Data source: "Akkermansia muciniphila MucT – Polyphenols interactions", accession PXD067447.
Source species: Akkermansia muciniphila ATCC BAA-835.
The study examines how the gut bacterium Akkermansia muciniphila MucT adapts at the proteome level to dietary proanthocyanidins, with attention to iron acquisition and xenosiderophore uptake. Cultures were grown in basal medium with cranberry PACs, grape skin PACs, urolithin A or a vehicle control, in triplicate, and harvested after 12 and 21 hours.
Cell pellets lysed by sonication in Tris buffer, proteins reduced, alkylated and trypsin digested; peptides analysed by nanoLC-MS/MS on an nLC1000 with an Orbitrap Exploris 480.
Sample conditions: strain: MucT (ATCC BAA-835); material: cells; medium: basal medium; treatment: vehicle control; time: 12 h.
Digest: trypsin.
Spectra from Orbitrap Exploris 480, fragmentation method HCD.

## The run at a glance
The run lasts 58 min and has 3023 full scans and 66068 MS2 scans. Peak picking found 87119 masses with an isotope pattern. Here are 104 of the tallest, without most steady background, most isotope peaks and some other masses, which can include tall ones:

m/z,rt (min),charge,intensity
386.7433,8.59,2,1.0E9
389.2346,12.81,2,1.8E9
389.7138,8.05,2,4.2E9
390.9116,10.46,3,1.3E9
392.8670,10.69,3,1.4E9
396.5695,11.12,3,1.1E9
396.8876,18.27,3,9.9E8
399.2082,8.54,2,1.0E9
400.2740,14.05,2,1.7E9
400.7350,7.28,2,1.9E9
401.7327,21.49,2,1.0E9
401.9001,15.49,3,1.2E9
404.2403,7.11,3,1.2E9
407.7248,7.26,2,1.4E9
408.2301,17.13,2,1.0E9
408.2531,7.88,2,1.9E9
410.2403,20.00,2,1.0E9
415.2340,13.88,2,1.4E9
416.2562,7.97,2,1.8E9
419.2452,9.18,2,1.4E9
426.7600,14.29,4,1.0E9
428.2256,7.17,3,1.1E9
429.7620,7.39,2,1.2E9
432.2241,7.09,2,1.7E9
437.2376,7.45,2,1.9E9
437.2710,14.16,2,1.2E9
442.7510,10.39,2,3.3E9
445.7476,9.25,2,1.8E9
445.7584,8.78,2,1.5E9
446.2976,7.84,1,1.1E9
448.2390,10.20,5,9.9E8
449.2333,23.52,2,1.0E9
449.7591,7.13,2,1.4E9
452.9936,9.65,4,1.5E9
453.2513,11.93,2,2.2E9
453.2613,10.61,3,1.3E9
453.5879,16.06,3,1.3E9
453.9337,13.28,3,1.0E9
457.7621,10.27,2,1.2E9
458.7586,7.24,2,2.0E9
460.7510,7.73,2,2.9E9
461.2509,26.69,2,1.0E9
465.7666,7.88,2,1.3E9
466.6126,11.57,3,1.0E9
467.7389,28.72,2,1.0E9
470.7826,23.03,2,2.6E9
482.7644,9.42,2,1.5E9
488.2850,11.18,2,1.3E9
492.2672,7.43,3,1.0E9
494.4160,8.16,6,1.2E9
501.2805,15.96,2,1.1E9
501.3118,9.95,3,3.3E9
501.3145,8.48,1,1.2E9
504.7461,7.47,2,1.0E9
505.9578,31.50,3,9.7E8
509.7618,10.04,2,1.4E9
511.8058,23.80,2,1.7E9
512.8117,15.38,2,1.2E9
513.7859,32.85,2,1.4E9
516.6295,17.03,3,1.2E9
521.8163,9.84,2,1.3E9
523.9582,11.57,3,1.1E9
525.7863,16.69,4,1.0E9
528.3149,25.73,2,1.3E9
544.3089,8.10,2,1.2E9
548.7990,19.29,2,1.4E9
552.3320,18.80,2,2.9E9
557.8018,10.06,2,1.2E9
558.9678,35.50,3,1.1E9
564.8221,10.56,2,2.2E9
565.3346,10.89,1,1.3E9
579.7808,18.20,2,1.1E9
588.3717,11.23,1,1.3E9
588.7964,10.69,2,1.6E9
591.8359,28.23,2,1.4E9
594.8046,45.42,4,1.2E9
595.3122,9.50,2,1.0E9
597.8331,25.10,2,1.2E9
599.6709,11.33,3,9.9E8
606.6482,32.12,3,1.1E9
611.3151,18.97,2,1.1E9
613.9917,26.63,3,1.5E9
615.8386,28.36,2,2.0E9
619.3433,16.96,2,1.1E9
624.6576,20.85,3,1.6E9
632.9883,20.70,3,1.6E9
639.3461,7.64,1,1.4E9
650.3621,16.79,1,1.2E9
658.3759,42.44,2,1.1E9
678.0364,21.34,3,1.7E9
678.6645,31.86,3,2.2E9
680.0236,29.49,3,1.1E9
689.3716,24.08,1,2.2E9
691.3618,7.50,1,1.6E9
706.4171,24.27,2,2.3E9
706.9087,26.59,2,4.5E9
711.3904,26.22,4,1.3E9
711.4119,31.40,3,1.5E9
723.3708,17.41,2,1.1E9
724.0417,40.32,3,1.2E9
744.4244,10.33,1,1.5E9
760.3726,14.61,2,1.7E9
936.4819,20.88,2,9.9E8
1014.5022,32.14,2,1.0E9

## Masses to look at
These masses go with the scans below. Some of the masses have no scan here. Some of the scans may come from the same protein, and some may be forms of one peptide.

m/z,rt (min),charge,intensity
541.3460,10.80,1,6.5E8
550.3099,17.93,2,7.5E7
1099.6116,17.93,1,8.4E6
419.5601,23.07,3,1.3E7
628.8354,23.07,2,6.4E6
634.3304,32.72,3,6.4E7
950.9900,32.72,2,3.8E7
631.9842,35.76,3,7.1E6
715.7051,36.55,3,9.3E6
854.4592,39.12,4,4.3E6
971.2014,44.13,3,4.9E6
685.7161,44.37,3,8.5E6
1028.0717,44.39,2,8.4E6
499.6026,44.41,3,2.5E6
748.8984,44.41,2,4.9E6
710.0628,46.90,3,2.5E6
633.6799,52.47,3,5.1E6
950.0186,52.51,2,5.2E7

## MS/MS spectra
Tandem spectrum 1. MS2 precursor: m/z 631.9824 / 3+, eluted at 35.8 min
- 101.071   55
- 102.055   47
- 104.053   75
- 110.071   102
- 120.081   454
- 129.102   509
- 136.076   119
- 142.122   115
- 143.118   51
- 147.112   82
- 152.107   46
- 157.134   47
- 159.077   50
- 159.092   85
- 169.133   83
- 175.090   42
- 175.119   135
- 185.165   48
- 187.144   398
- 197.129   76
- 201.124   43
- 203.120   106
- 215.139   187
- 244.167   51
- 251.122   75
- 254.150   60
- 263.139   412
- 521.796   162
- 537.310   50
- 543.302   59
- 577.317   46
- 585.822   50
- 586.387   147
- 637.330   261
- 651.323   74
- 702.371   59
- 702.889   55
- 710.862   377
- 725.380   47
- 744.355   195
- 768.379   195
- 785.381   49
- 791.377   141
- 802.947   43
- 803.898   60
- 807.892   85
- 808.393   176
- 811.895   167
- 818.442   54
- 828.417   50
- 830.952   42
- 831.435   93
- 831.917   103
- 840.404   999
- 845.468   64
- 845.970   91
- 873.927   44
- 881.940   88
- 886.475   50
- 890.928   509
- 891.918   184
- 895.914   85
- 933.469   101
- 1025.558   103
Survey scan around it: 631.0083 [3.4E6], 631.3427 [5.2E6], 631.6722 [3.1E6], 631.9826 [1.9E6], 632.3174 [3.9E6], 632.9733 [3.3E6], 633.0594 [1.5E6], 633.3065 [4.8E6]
Peak assignments: 101.071 = Q immonium, 104.053 = M immonium, 120.081 = F immonium, 159.077 = int(TG), 175.119 = y1+, 187.144 = a2+, 197.129 = b2-H2O+, 215.139 = b2+, 244.167 = a3+, 254.150 = b3-H2O+, 521.796 = y9++, 577.317 = y10-NH3++, 585.822 = y10++, 637.330 = y11++, 710.862 = y12++, 768.379 = y13++, 811.895 = y14++, 840.404 = y15++, 890.928 = y16++, 1025.558 = y9-NH3+
Assignment: LTGSDFCQPMLDIAARR
Certainty: 99%

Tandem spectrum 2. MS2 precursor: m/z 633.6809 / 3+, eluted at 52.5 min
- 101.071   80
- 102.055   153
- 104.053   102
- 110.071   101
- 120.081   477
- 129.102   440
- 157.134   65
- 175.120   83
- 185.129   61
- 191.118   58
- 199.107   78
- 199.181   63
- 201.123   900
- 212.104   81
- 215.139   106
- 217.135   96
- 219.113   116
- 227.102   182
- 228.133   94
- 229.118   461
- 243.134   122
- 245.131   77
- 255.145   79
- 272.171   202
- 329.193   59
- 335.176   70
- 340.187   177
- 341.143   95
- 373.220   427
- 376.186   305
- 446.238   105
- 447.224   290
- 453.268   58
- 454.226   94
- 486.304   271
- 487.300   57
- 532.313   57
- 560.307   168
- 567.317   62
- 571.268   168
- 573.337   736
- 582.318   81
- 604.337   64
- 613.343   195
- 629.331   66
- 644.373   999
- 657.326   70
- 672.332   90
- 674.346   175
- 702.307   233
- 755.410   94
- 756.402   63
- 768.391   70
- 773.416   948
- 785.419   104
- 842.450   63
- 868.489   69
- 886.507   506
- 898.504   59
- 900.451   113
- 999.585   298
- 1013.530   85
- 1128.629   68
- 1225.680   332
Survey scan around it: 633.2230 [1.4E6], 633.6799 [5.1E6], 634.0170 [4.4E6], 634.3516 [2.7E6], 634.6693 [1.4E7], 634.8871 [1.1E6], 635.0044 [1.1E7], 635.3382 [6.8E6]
Peak assignments: 102.055 = E immonium, 120.081 = F immonium, 157.134 = int(AL-CO), 175.120 = y1+, 185.129 = int(AL), 191.118 = int(FA-CO), 199.107 = int(TP), 201.123 = a2+, 212.104 = int(NP), 215.139 = int(IT), 219.113 = int(FA), 227.102 = int(PE), 228.133 = int(LN), 229.118 = b2+, 243.134 = int(EL), 255.145 = y2-NH3+, 272.171 = y2+, 340.187 = int(PEL), 341.143 = int(NPE), 373.220 = y3+, 376.186 = b3+, 446.238 = int(FALN), 447.224 = b4+, 453.268 = int(PELL), 454.226 = int(LNPE), 486.304 = y4+, 532.313 = a5+, 560.307 = b5+, 573.337 = y5+, 582.318 = int(PELLE), 604.337 = y11-H2O++, 613.343 = y11++, 644.373 = y6+, 657.326 = b6-NH3+, 674.346 = b6+, 755.410 = y7-H2O+, 773.416 = y7+, 868.489 = y8-H2O+, 886.507 = y8+, 900.451 = b8+, 999.585 = y9+, 1013.530 = b9+, 1128.629 = y10+, 1225.680 = y11+
Assignment: DLFALNPELLEASITPR
Certainty: 99%

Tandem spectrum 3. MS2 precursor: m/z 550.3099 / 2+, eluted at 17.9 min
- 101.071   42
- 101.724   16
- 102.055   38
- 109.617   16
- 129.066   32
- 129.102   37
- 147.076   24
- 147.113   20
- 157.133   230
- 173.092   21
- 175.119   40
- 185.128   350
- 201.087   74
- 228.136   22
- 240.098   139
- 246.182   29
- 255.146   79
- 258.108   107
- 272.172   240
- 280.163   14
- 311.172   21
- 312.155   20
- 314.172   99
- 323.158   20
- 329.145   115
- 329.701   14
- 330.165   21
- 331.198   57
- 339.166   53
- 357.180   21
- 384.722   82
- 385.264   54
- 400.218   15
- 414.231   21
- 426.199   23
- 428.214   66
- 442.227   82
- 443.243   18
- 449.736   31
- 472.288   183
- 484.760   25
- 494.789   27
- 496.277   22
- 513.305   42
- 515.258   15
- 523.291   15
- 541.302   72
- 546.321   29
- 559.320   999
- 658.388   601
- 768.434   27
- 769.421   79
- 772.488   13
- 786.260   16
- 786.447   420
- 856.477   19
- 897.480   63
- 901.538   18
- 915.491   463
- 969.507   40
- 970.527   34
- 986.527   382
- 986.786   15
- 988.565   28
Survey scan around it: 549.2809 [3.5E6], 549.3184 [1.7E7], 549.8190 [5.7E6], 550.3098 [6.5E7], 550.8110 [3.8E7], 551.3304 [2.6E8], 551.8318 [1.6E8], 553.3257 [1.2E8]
Peak assignments: 101.071 = Q immonium, 102.055 = E immonium, 157.133 = a2+, 173.092 = int(AE-CO), 175.119 = y1+, 185.128 = b2+, 201.087 = int(AE), 228.136 = int(QV), 240.098 = int(EQ-H2O), 255.146 = y2-NH3+, 258.108 = int(EQ), 272.172 = y2+, 280.163 = y5++, 314.172 = b3+, 329.145 = int(AEQ), 329.701 = y6++, 384.722 = y7-H2O++, 428.214 = int(AEQV), 442.227 = b4+, 449.736 = y8-NH3++, 472.288 = y4+, 484.760 = y9-H2O++, 513.305 = a5+, 523.291 = b5-H2O+, 541.302 = b5+, 559.320 = y5+, 658.388 = y6+, 768.434 = y7-H2O+, 769.421 = y7-NH3+, 786.447 = y7+, 897.480 = y8-H2O+, 915.491 = y8+, 969.507 = y9-NH3+, 986.527 = y9+
Assignment: IAEQVSSIPR
Certainty: 99%

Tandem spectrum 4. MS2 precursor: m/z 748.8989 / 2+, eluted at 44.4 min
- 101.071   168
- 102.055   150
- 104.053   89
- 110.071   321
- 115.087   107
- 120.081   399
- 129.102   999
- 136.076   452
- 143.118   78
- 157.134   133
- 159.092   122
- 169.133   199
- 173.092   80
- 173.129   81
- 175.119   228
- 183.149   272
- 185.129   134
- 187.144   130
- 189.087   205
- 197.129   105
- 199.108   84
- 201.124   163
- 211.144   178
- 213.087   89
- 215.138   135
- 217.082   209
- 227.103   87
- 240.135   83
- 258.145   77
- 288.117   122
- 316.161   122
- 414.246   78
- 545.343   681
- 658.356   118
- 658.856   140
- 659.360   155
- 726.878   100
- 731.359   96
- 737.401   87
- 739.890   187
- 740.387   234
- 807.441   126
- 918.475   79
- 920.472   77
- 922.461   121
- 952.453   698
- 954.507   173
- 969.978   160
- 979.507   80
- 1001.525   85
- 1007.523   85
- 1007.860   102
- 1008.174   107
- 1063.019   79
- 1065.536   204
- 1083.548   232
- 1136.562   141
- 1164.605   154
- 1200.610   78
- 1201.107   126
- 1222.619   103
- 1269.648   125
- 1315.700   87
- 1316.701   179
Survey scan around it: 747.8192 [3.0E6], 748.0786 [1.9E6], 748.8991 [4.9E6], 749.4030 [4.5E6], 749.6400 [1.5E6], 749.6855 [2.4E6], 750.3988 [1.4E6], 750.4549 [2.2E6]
Peak assignments: 102.055 = E immonium, 120.081 = F immonium, 175.119 = y1+, 240.135 = b3-H2O+, 258.145 = b3+, 316.161 = y3-NH3+, 414.246 = b4+, 545.343 = y5+, 739.890 = precursor-H2O++, 740.387 = precursor-NH3++, 807.441 = y7+, 952.453 = b8+, 954.507 = y8+, 1065.536 = b9+, 1083.548 = y9+, 1164.605 = b10+, 1222.619 = y10-NH3+
Assignment: SGIREFFDLVTGR
Certainty: 99%

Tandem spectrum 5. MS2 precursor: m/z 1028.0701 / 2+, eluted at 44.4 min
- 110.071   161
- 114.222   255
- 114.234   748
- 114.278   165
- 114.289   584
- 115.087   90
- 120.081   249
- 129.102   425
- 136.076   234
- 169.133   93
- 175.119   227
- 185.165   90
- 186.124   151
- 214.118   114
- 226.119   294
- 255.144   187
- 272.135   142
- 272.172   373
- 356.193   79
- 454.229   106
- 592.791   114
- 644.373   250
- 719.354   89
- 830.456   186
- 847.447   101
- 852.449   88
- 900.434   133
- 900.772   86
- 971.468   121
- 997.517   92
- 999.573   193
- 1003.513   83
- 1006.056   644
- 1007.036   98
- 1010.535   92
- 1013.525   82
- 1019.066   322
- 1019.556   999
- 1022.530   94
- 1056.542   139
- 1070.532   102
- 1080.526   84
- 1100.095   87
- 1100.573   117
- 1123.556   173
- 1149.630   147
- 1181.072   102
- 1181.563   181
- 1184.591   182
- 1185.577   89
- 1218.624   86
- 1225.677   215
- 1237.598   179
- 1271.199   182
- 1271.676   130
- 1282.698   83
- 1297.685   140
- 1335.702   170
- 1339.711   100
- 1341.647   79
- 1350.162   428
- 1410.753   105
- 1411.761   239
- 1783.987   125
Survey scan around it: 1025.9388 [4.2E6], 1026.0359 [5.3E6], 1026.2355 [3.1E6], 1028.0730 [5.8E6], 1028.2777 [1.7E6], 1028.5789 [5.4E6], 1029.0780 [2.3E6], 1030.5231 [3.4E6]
Against scan 2, the neutral mass is about 156.10 Da heavier. The peaks in common include that scan's y1+, y2+, y6+, y9+ and y11+. Shifted by that mass: that scan's b6+ to 830.456 (b7+ here), b8+ to 1056.542 (b9+ here).
Peak assignments: 120.081 = F immonium, 175.119 = y1+, 255.144 = y2-NH3+, 272.135 = b2+, 272.172 = y2+, 356.193 = y3-NH3+, 454.229 = int(LNPE), 644.373 = y6+, 830.456 = b7+, 999.573 = y9+, 1019.066 = precursor-H2O++, 1019.556 = precursor-NH3++, 1056.542 = b9+, 1225.677 = y11+, 1282.698 = b11+, 1339.711 = y12+, 1411.761 = b12+, 1783.987 = b16+
Assignment: RDLFALNPELLEASITPR
Certainty: 90%
Apparently also in the isolation window: NVYPHQIAFNLLPQIDSFTENGYTKEELKMLNEGR, 4+, precursor 1028.02. Ions: 214.118 = b2+, 719.354 = y6+, 847.447 = y7+, 1184.591 = b10+, 1410.753 = b12+

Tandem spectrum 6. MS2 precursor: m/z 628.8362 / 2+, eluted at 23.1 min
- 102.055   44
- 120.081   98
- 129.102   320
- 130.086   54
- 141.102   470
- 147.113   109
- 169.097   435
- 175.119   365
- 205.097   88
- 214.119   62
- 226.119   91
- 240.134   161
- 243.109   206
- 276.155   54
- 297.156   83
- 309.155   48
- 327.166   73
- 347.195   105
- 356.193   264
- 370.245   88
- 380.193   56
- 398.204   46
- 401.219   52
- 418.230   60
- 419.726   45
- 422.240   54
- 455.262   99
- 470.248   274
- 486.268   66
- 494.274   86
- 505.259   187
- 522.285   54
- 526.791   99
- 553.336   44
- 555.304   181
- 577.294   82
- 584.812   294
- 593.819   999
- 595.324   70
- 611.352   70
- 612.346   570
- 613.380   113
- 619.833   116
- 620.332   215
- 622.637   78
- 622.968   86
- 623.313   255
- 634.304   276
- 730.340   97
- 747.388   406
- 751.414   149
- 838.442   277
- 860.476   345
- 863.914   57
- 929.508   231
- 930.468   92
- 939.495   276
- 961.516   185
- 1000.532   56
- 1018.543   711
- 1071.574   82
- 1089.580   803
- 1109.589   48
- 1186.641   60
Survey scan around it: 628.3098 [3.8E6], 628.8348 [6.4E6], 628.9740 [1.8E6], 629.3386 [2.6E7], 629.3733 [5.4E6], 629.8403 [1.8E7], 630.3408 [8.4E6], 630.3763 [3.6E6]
Peak assignments: 102.055 = E immonium, 120.081 = F immonium, 175.119 = y1+, 205.097 = b2+, 401.219 = b4-H2O+, 419.726 = y7++, 470.248 = y8++, 494.274 = y4+, 526.791 = y9++, 555.304 = y10++, 619.833 = precursor-H2O++, 620.332 = precursor-NH3++, 623.313 = y5+, 751.414 = y6+, 838.442 = y7+, 939.495 = y8+, 1109.589 = y10+
Assignment: FGLTSKEFATR
Certainty: 99%
Apparently also in the isolation window: APAGTLLESAAEK, 2+, precursor 629.34. Ions: 147.113 = y1+, 169.097 = b2+, 240.134 = b3+, 276.155 = y2+, 297.156 = b4+, 347.195 = y3+, 398.204 = b5+, 418.230 = y4+, 505.259 = y5+, 634.304 = y6+, 747.388 = y7+, 860.476 = y8+, 961.516 = y9+, 1018.543 = y10+, 1089.580 = y11+

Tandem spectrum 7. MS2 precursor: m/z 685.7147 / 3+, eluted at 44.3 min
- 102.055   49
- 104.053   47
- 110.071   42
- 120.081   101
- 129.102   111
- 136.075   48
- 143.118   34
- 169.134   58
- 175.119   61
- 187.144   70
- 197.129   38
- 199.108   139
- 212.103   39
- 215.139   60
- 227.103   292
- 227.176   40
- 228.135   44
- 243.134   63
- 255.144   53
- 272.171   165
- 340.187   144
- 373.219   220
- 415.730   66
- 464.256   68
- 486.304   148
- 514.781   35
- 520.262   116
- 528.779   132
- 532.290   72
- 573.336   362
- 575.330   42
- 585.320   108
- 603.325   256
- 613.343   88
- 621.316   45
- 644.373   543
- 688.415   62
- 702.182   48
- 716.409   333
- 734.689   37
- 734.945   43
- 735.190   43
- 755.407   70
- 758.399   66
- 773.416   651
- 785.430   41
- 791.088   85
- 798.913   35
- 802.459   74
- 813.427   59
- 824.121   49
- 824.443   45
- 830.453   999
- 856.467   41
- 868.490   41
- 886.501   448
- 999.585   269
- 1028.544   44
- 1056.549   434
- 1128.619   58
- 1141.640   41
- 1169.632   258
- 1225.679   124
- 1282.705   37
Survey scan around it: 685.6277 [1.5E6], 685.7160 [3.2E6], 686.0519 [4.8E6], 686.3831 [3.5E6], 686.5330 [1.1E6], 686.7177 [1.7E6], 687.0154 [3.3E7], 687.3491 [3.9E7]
The same neutral mass as scan 5, at another charge and at about the same time. Shared peaks include scan 5's b7+, b9+, b11+, y1+, y2+, y6+, y9+ and y11+.
Peak assignments: 102.055 = E immonium, 120.081 = F immonium, 175.119 = y1+, 187.144 = int(IT-CO), 197.129 = int(IT-H2O), 199.108 = int(TP), 212.103 = int(NP), 215.139 = int(IT), 227.103 = int(PE), 227.176 = int(LL), 228.135 = int(LN), 243.134 = int(EL), 255.144 = y2-NH3+, 272.171 = y2+, 340.187 = int(PEL), 373.219 = y3+, 415.730 = b7++, 464.256 = b8++, 486.304 = y4+, 520.262 = b9-NH3++, 528.779 = b9++, 532.290 = b4+, 573.336 = y5+, 575.330 = a5+, 585.320 = b10++, 603.325 = b5+, 613.343 = y11++, 644.373 = y6+, 688.415 = a6+, 716.409 = b6+, 755.407 = y7-H2O+, 773.416 = y7+, 802.459 = a7+, 813.427 = b7-NH3+, 830.453 = b7+, 868.490 = y8-H2O+, 886.501 = y8+, 999.585 = y9+, 1056.549 = b9+, 1128.619 = y10+, 1141.640 = a10+, 1169.632 = b10+, 1225.679 = y11+, 1282.705 = b11+
Assignment: RDLFALNPELLEASITPR
Certainty: 99%

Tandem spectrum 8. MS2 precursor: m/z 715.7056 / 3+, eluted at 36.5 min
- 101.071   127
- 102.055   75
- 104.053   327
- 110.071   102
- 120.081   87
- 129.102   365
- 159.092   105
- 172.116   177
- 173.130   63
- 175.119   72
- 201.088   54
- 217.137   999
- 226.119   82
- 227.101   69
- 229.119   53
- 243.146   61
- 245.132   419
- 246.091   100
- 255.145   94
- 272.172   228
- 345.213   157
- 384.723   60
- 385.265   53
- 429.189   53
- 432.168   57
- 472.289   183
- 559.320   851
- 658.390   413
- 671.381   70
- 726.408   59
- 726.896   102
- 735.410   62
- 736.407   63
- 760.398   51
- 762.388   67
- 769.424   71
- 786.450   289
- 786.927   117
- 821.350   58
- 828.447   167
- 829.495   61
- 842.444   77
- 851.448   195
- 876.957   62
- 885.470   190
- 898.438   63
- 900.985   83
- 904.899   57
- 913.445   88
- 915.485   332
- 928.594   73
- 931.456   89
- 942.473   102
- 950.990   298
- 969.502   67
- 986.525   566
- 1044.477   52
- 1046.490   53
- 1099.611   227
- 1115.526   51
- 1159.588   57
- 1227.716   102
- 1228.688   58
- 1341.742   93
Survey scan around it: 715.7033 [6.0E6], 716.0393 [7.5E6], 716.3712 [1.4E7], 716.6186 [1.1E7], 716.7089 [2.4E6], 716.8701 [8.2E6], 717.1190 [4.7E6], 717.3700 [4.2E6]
Compared with scan 3, the neutral mass is about 1045.49 Da heavier. The peaks in common include that scan's y1+, y2+, y4+, y5+, y6+, y7+, y8+ and y9+.
Peak assignments: 101.071 = Q immonium, 102.055 = E immonium, 104.053 = M immonium, 159.092 = W immonium, 175.119 = y1+, 201.088 = int(AE), 217.137 = a2+, 243.146 = int(NK), 245.132 = b2+, 246.091 = int(MN), 255.145 = y2-NH3+, 272.172 = y2+, 384.723 = y7-H2O++, 429.189 = int(NWQ), 432.168 = int(MNW), 472.289 = y4+, 559.320 = y5+, 658.390 = y6+, 671.381 = y12++, 726.408 = y13-H2O++, 726.896 = y13-NH3++, 735.410 = y13++, 769.424 = y7-NH3+, 786.450 = y7+, 828.447 = y14++, 876.957 = y15-NH3++, 885.470 = y15++, 915.485 = y8+, 942.473 = y16-NH3++, 950.990 = y16++, 969.502 = y9-NH3+, 986.525 = y9+, 1046.490 = b8+, 1099.611 = y10+, 1159.588 = b9+, 1227.716 = y11+, 1341.742 = y12+
Assignment: MIMNWQNKIAEQVSSIPR
Certainty: 99%

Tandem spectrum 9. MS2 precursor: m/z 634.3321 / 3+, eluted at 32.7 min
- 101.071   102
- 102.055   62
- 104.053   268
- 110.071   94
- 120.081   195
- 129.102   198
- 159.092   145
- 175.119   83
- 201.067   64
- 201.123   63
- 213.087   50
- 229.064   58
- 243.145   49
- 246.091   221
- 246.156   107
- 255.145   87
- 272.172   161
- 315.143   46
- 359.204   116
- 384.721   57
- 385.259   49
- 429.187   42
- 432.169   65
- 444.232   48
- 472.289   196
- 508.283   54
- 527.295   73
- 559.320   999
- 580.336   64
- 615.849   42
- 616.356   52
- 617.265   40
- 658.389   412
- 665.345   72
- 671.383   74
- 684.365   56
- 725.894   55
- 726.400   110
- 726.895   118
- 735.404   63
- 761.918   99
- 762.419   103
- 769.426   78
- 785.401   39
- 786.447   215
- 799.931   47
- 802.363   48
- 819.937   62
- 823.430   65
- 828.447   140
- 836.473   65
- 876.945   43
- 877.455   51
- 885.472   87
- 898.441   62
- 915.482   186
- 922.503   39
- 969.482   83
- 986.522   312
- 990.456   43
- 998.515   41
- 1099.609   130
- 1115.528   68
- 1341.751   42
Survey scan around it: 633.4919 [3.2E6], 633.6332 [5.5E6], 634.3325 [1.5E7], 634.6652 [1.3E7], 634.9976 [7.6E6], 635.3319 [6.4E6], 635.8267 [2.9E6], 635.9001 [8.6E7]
Compared with scan 8, this peptide measures about 244.12 Da lighter. The peaks in common include that scan's y8+, y9+, y10+, y12+, y12++, y13++, y14++ and y15++. Moved by the same mass: that scan's b8+ to 802.363 (b6+ here).
Peak assignments: 101.071 = Q immonium, 102.055 = E immonium, 104.053 = M immonium, 159.092 = W immonium, 175.119 = y1+, 201.123 = int(SI), 229.064 = b2-NH3+, 243.145 = int(NK), 246.091 = b2+, 255.145 = y2-NH3+, 272.172 = y2+, 315.143 = int(WQ), 384.721 = y7-H2O++, 385.259 = y3+, 429.187 = int(NWQ), 432.169 = b3+, 472.289 = y4+, 559.320 = y5+, 658.389 = y6+, 671.383 = y12++, 726.400 = y13-H2O++, 726.895 = y13-NH3++, 735.404 = y13++, 769.426 = y7-NH3+, 786.447 = y7+, 802.363 = b6+, 819.937 = y14-NH3++, 828.447 = y14++, 876.945 = y15-NH3++, 885.472 = y15++, 915.482 = y8+, 986.522 = y9+, 1099.609 = y10+, 1115.528 = b9+, 1341.751 = y12+
Assignment: MNWQNKIAEQVSSIPR
Certainty: 99%

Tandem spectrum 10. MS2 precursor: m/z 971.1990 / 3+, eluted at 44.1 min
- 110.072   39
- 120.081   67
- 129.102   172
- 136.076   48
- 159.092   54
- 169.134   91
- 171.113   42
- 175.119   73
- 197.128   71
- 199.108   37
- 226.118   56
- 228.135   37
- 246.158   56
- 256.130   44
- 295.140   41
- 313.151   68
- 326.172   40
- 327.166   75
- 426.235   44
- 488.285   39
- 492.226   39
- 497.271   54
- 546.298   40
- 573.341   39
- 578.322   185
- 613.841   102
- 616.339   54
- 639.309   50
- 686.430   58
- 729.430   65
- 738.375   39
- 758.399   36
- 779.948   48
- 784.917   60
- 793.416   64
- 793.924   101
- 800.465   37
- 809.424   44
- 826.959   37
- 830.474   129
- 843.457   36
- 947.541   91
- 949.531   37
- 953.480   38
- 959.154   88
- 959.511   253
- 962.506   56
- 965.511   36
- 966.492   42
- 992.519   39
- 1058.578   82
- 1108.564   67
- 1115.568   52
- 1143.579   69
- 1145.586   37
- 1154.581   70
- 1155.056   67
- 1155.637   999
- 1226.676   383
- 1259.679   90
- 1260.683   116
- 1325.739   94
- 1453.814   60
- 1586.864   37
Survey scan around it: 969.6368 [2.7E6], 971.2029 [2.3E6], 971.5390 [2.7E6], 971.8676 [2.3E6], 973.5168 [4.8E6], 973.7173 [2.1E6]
Peak assignments: 120.081 = F immonium, 169.134 = int(PV-CO), 171.113 = int(AV), 175.119 = y1+, 197.128 = int(PV), 199.108 = int(PT), 228.135 = int(LN), 246.158 = y2+, 256.130 = int(PTG), 295.140 = int(PTN-H2O), 313.151 = int(PTN), 326.172 = int(PVE), 327.166 = int(PTGA), 426.235 = int(PTGAV), 488.285 = y4+, 497.271 = int(PTGAVA), 573.341 = b5+, 578.322 = y10++, 613.841 = y11++, 616.339 = y5+, 686.430 = b6+, 729.430 = y6+, 784.917 = b15-NH3++, 793.416 = b15++, 793.924 = b15++ iso1, 800.465 = b7+, 830.474 = y7+, 947.541 = b8+, 959.511 = y8+, 1058.578 = y9+, 1155.637 = y10+, 1226.676 = y11+, 1259.679 = b11+, 1260.683 = b11+ iso1, 1325.739 = y12+, 1453.814 = y14+
Assignment: TKVLMLNFPTNPTGAVAPVETLQEIAR with an M+1 precursor
Certainty: 55%
Alternative assignments: TKVLMLNFPTN[Deamidated]PTGAVAPVETLQEIAR [25%]

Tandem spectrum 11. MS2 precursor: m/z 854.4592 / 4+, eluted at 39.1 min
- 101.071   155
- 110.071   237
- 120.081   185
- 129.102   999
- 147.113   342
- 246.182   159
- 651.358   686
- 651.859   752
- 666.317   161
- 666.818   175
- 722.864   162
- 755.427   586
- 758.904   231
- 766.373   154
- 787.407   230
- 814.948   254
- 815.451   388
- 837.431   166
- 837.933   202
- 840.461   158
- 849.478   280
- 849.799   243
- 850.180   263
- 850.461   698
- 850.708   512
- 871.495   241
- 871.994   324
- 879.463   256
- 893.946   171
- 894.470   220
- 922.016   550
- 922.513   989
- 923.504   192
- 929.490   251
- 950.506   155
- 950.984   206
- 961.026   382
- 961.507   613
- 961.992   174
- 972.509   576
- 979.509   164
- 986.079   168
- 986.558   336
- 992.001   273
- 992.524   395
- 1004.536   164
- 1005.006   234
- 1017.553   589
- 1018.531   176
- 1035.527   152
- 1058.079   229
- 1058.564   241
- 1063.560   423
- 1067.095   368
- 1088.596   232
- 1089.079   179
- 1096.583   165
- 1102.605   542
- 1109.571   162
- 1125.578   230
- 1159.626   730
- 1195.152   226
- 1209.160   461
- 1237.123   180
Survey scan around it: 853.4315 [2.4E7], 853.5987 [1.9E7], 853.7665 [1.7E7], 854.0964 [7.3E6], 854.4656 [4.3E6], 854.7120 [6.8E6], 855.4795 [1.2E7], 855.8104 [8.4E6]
Peak assignments: nothing assigned
Assignment: unassigned

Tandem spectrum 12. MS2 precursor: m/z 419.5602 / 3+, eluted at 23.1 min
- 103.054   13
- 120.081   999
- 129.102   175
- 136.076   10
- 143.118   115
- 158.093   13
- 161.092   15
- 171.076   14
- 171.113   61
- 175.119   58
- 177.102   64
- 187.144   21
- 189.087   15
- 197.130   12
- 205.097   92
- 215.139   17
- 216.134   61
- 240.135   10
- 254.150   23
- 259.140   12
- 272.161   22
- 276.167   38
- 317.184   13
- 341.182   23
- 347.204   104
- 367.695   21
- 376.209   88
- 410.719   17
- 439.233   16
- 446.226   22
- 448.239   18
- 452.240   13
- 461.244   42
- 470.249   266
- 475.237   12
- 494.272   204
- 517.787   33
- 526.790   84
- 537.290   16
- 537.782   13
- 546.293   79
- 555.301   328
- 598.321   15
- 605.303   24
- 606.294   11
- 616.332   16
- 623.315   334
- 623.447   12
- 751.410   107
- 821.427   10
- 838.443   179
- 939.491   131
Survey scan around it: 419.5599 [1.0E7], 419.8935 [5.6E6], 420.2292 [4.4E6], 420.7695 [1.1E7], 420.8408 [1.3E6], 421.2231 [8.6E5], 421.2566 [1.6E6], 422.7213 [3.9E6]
Same neutral mass as scan 6, in a different charge state and at about the same time. The peaks in common include that scan's y4+, y5+, y6+, y7+, y8+, y8++, y9++ and y10++.
Peak assignments: 120.081 = F immonium, 143.118 = int(GL-CO), 158.093 = y1-NH3+, 161.092 = int(TS-CO), 171.076 = int(TS-H2O), 171.113 = int(GL), 175.119 = y1+, 177.102 = a2+, 187.144 = int(LT-CO), 189.087 = int(TS), 197.130 = int(LT-H2O), 205.097 = b2+, 215.139 = int(LT), 216.134 = int(SK), 254.150 = int(GLT-H2O), 259.140 = y2-NH3+, 272.161 = int(GLT), 276.167 = y2+, 317.184 = int(TSK), 347.204 = y3+, 367.695 = y6-NH3++, 376.209 = y6++, 410.719 = y7-H2O++, 446.226 = int(TSKE), 461.244 = y8-H2O++, 470.249 = y8++, 494.272 = y4+, 517.787 = y9-H2O++, 526.790 = y9++, 546.293 = y10-H2O++, 555.301 = y10++, 605.303 = y5-H2O+, 606.294 = y5-NH3+, 623.315 = y5+, 751.410 = y6+, 838.443 = y7+, 939.491 = y8+
Assignment: FGLTSKEFATR
Certainty: 99%

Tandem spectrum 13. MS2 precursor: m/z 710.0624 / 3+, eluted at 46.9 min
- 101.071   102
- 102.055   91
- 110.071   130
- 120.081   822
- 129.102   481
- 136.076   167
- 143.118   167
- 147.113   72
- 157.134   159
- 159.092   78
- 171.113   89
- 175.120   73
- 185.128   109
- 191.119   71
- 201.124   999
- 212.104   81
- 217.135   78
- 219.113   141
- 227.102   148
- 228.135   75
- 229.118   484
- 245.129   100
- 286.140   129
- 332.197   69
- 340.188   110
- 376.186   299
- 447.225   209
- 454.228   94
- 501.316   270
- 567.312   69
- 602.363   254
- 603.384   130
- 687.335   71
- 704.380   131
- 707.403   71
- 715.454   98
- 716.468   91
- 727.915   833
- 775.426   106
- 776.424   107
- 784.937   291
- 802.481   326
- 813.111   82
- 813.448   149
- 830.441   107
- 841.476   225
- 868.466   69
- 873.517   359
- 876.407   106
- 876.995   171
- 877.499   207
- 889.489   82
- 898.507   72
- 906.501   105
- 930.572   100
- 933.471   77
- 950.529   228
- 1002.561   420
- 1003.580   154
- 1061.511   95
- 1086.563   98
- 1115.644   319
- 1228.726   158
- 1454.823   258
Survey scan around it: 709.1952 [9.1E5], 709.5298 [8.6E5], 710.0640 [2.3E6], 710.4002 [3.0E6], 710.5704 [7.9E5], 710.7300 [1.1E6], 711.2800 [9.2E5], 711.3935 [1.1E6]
Against scan 2, the neutral mass is about 229.14 Da heavier. The peaks in common include that scan's b2+, b3+ and b4+. Shifted by that mass: that scan's y2+ to 501.316 (y4+ here), y3+ to 602.363 (y5+ here), y4+ to 715.454 (y6+ here), y5+ to 802.481 (y7+ here), y6+ to 873.517 (y8+ here).
Peak assignments: 102.055 = E immonium, 120.081 = F immonium, 129.102 = y1-H2O+, 147.113 = y1+, 157.134 = int(AL-CO), 185.128 = int(AL), 191.119 = int(FA-CO), 201.124 = a2+, 212.104 = int(NP), 219.113 = int(FA), 227.102 = int(PE), 228.135 = int(LN), 229.118 = b2+, 332.197 = int(LFA), 340.188 = int(PEL), 376.186 = b3+, 447.225 = b4+, 454.228 = int(LNPE), 501.316 = y4+, 602.363 = y5+, 704.380 = precursor-NH3+++, 715.454 = y6+, 727.915 = y13++, 776.424 = y14-NH3++, 784.937 = y14++, 802.481 = y7+, 841.476 = y15++, 873.517 = y8+, 876.995 = y16++, 877.499 = y16++ iso1, 950.529 = y17++, 1002.561 = y9+, 1115.644 = y10+, 1228.726 = y11+, 1454.823 = y13+
Assignment: DLFALNPELLEASITPRTK
Certainty: 99%

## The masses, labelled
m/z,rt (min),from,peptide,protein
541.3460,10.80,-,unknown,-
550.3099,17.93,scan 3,IAEQVSSIPR,Aminotransferase (B2UMN3)
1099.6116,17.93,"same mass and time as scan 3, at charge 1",IAEQVSSIPR,Aminotransferase (B2UMN3)
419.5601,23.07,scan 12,FGLTSKEFATR,Aminotransferase (B2UMN3)
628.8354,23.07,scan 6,FGLTSKEFATR,Aminotransferase (B2UMN3)
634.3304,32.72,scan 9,MNWQNKIAEQVSSIPR,Aminotransferase (B2UMN3)
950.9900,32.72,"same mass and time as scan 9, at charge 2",MNWQNKIAEQVSSIPR,Aminotransferase (B2UMN3)
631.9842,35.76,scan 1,LTGSDFCQPMLDIAARR,menG
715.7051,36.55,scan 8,MIMNWQNKIAEQVSSIPR,Aminotransferase (B2UMN3)
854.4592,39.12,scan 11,unknown,-
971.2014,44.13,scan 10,TKVLMLNFPTNPTGAVAPVETLQEIAR with an M+1 precursor (uncertain),"Aminotransferase (B2UMN3), if the peptide is right"
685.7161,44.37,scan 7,RDLFALNPELLEASITPR,Aminotransferase (B2UMN3)
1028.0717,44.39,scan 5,RDLFALNPELLEASITPR,Aminotransferase (B2UMN3)
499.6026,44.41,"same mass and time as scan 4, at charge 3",SGIREFFDLVTGR,Aminotransferase (B2UMN3)
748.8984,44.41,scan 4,SGIREFFDLVTGR,Aminotransferase (B2UMN3)
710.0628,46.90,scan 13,DLFALNPELLEASITPRTK,Aminotransferase (B2UMN3)
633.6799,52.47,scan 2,DLFALNPELLEASITPR,Aminotransferase (B2UMN3)
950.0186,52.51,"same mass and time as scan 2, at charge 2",DLFALNPELLEASITPR,Aminotransferase (B2UMN3)

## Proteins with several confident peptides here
- Scans 2, 3, 4, 5, 6, 7, 8, 9, 12 and 13: 8 peptides of Aminotransferase (Amuc_1771, B2UMN3). These scans cover residues 1-31, 149-168 and 332-342 of its 391 residues. Scan 10 may belong here too.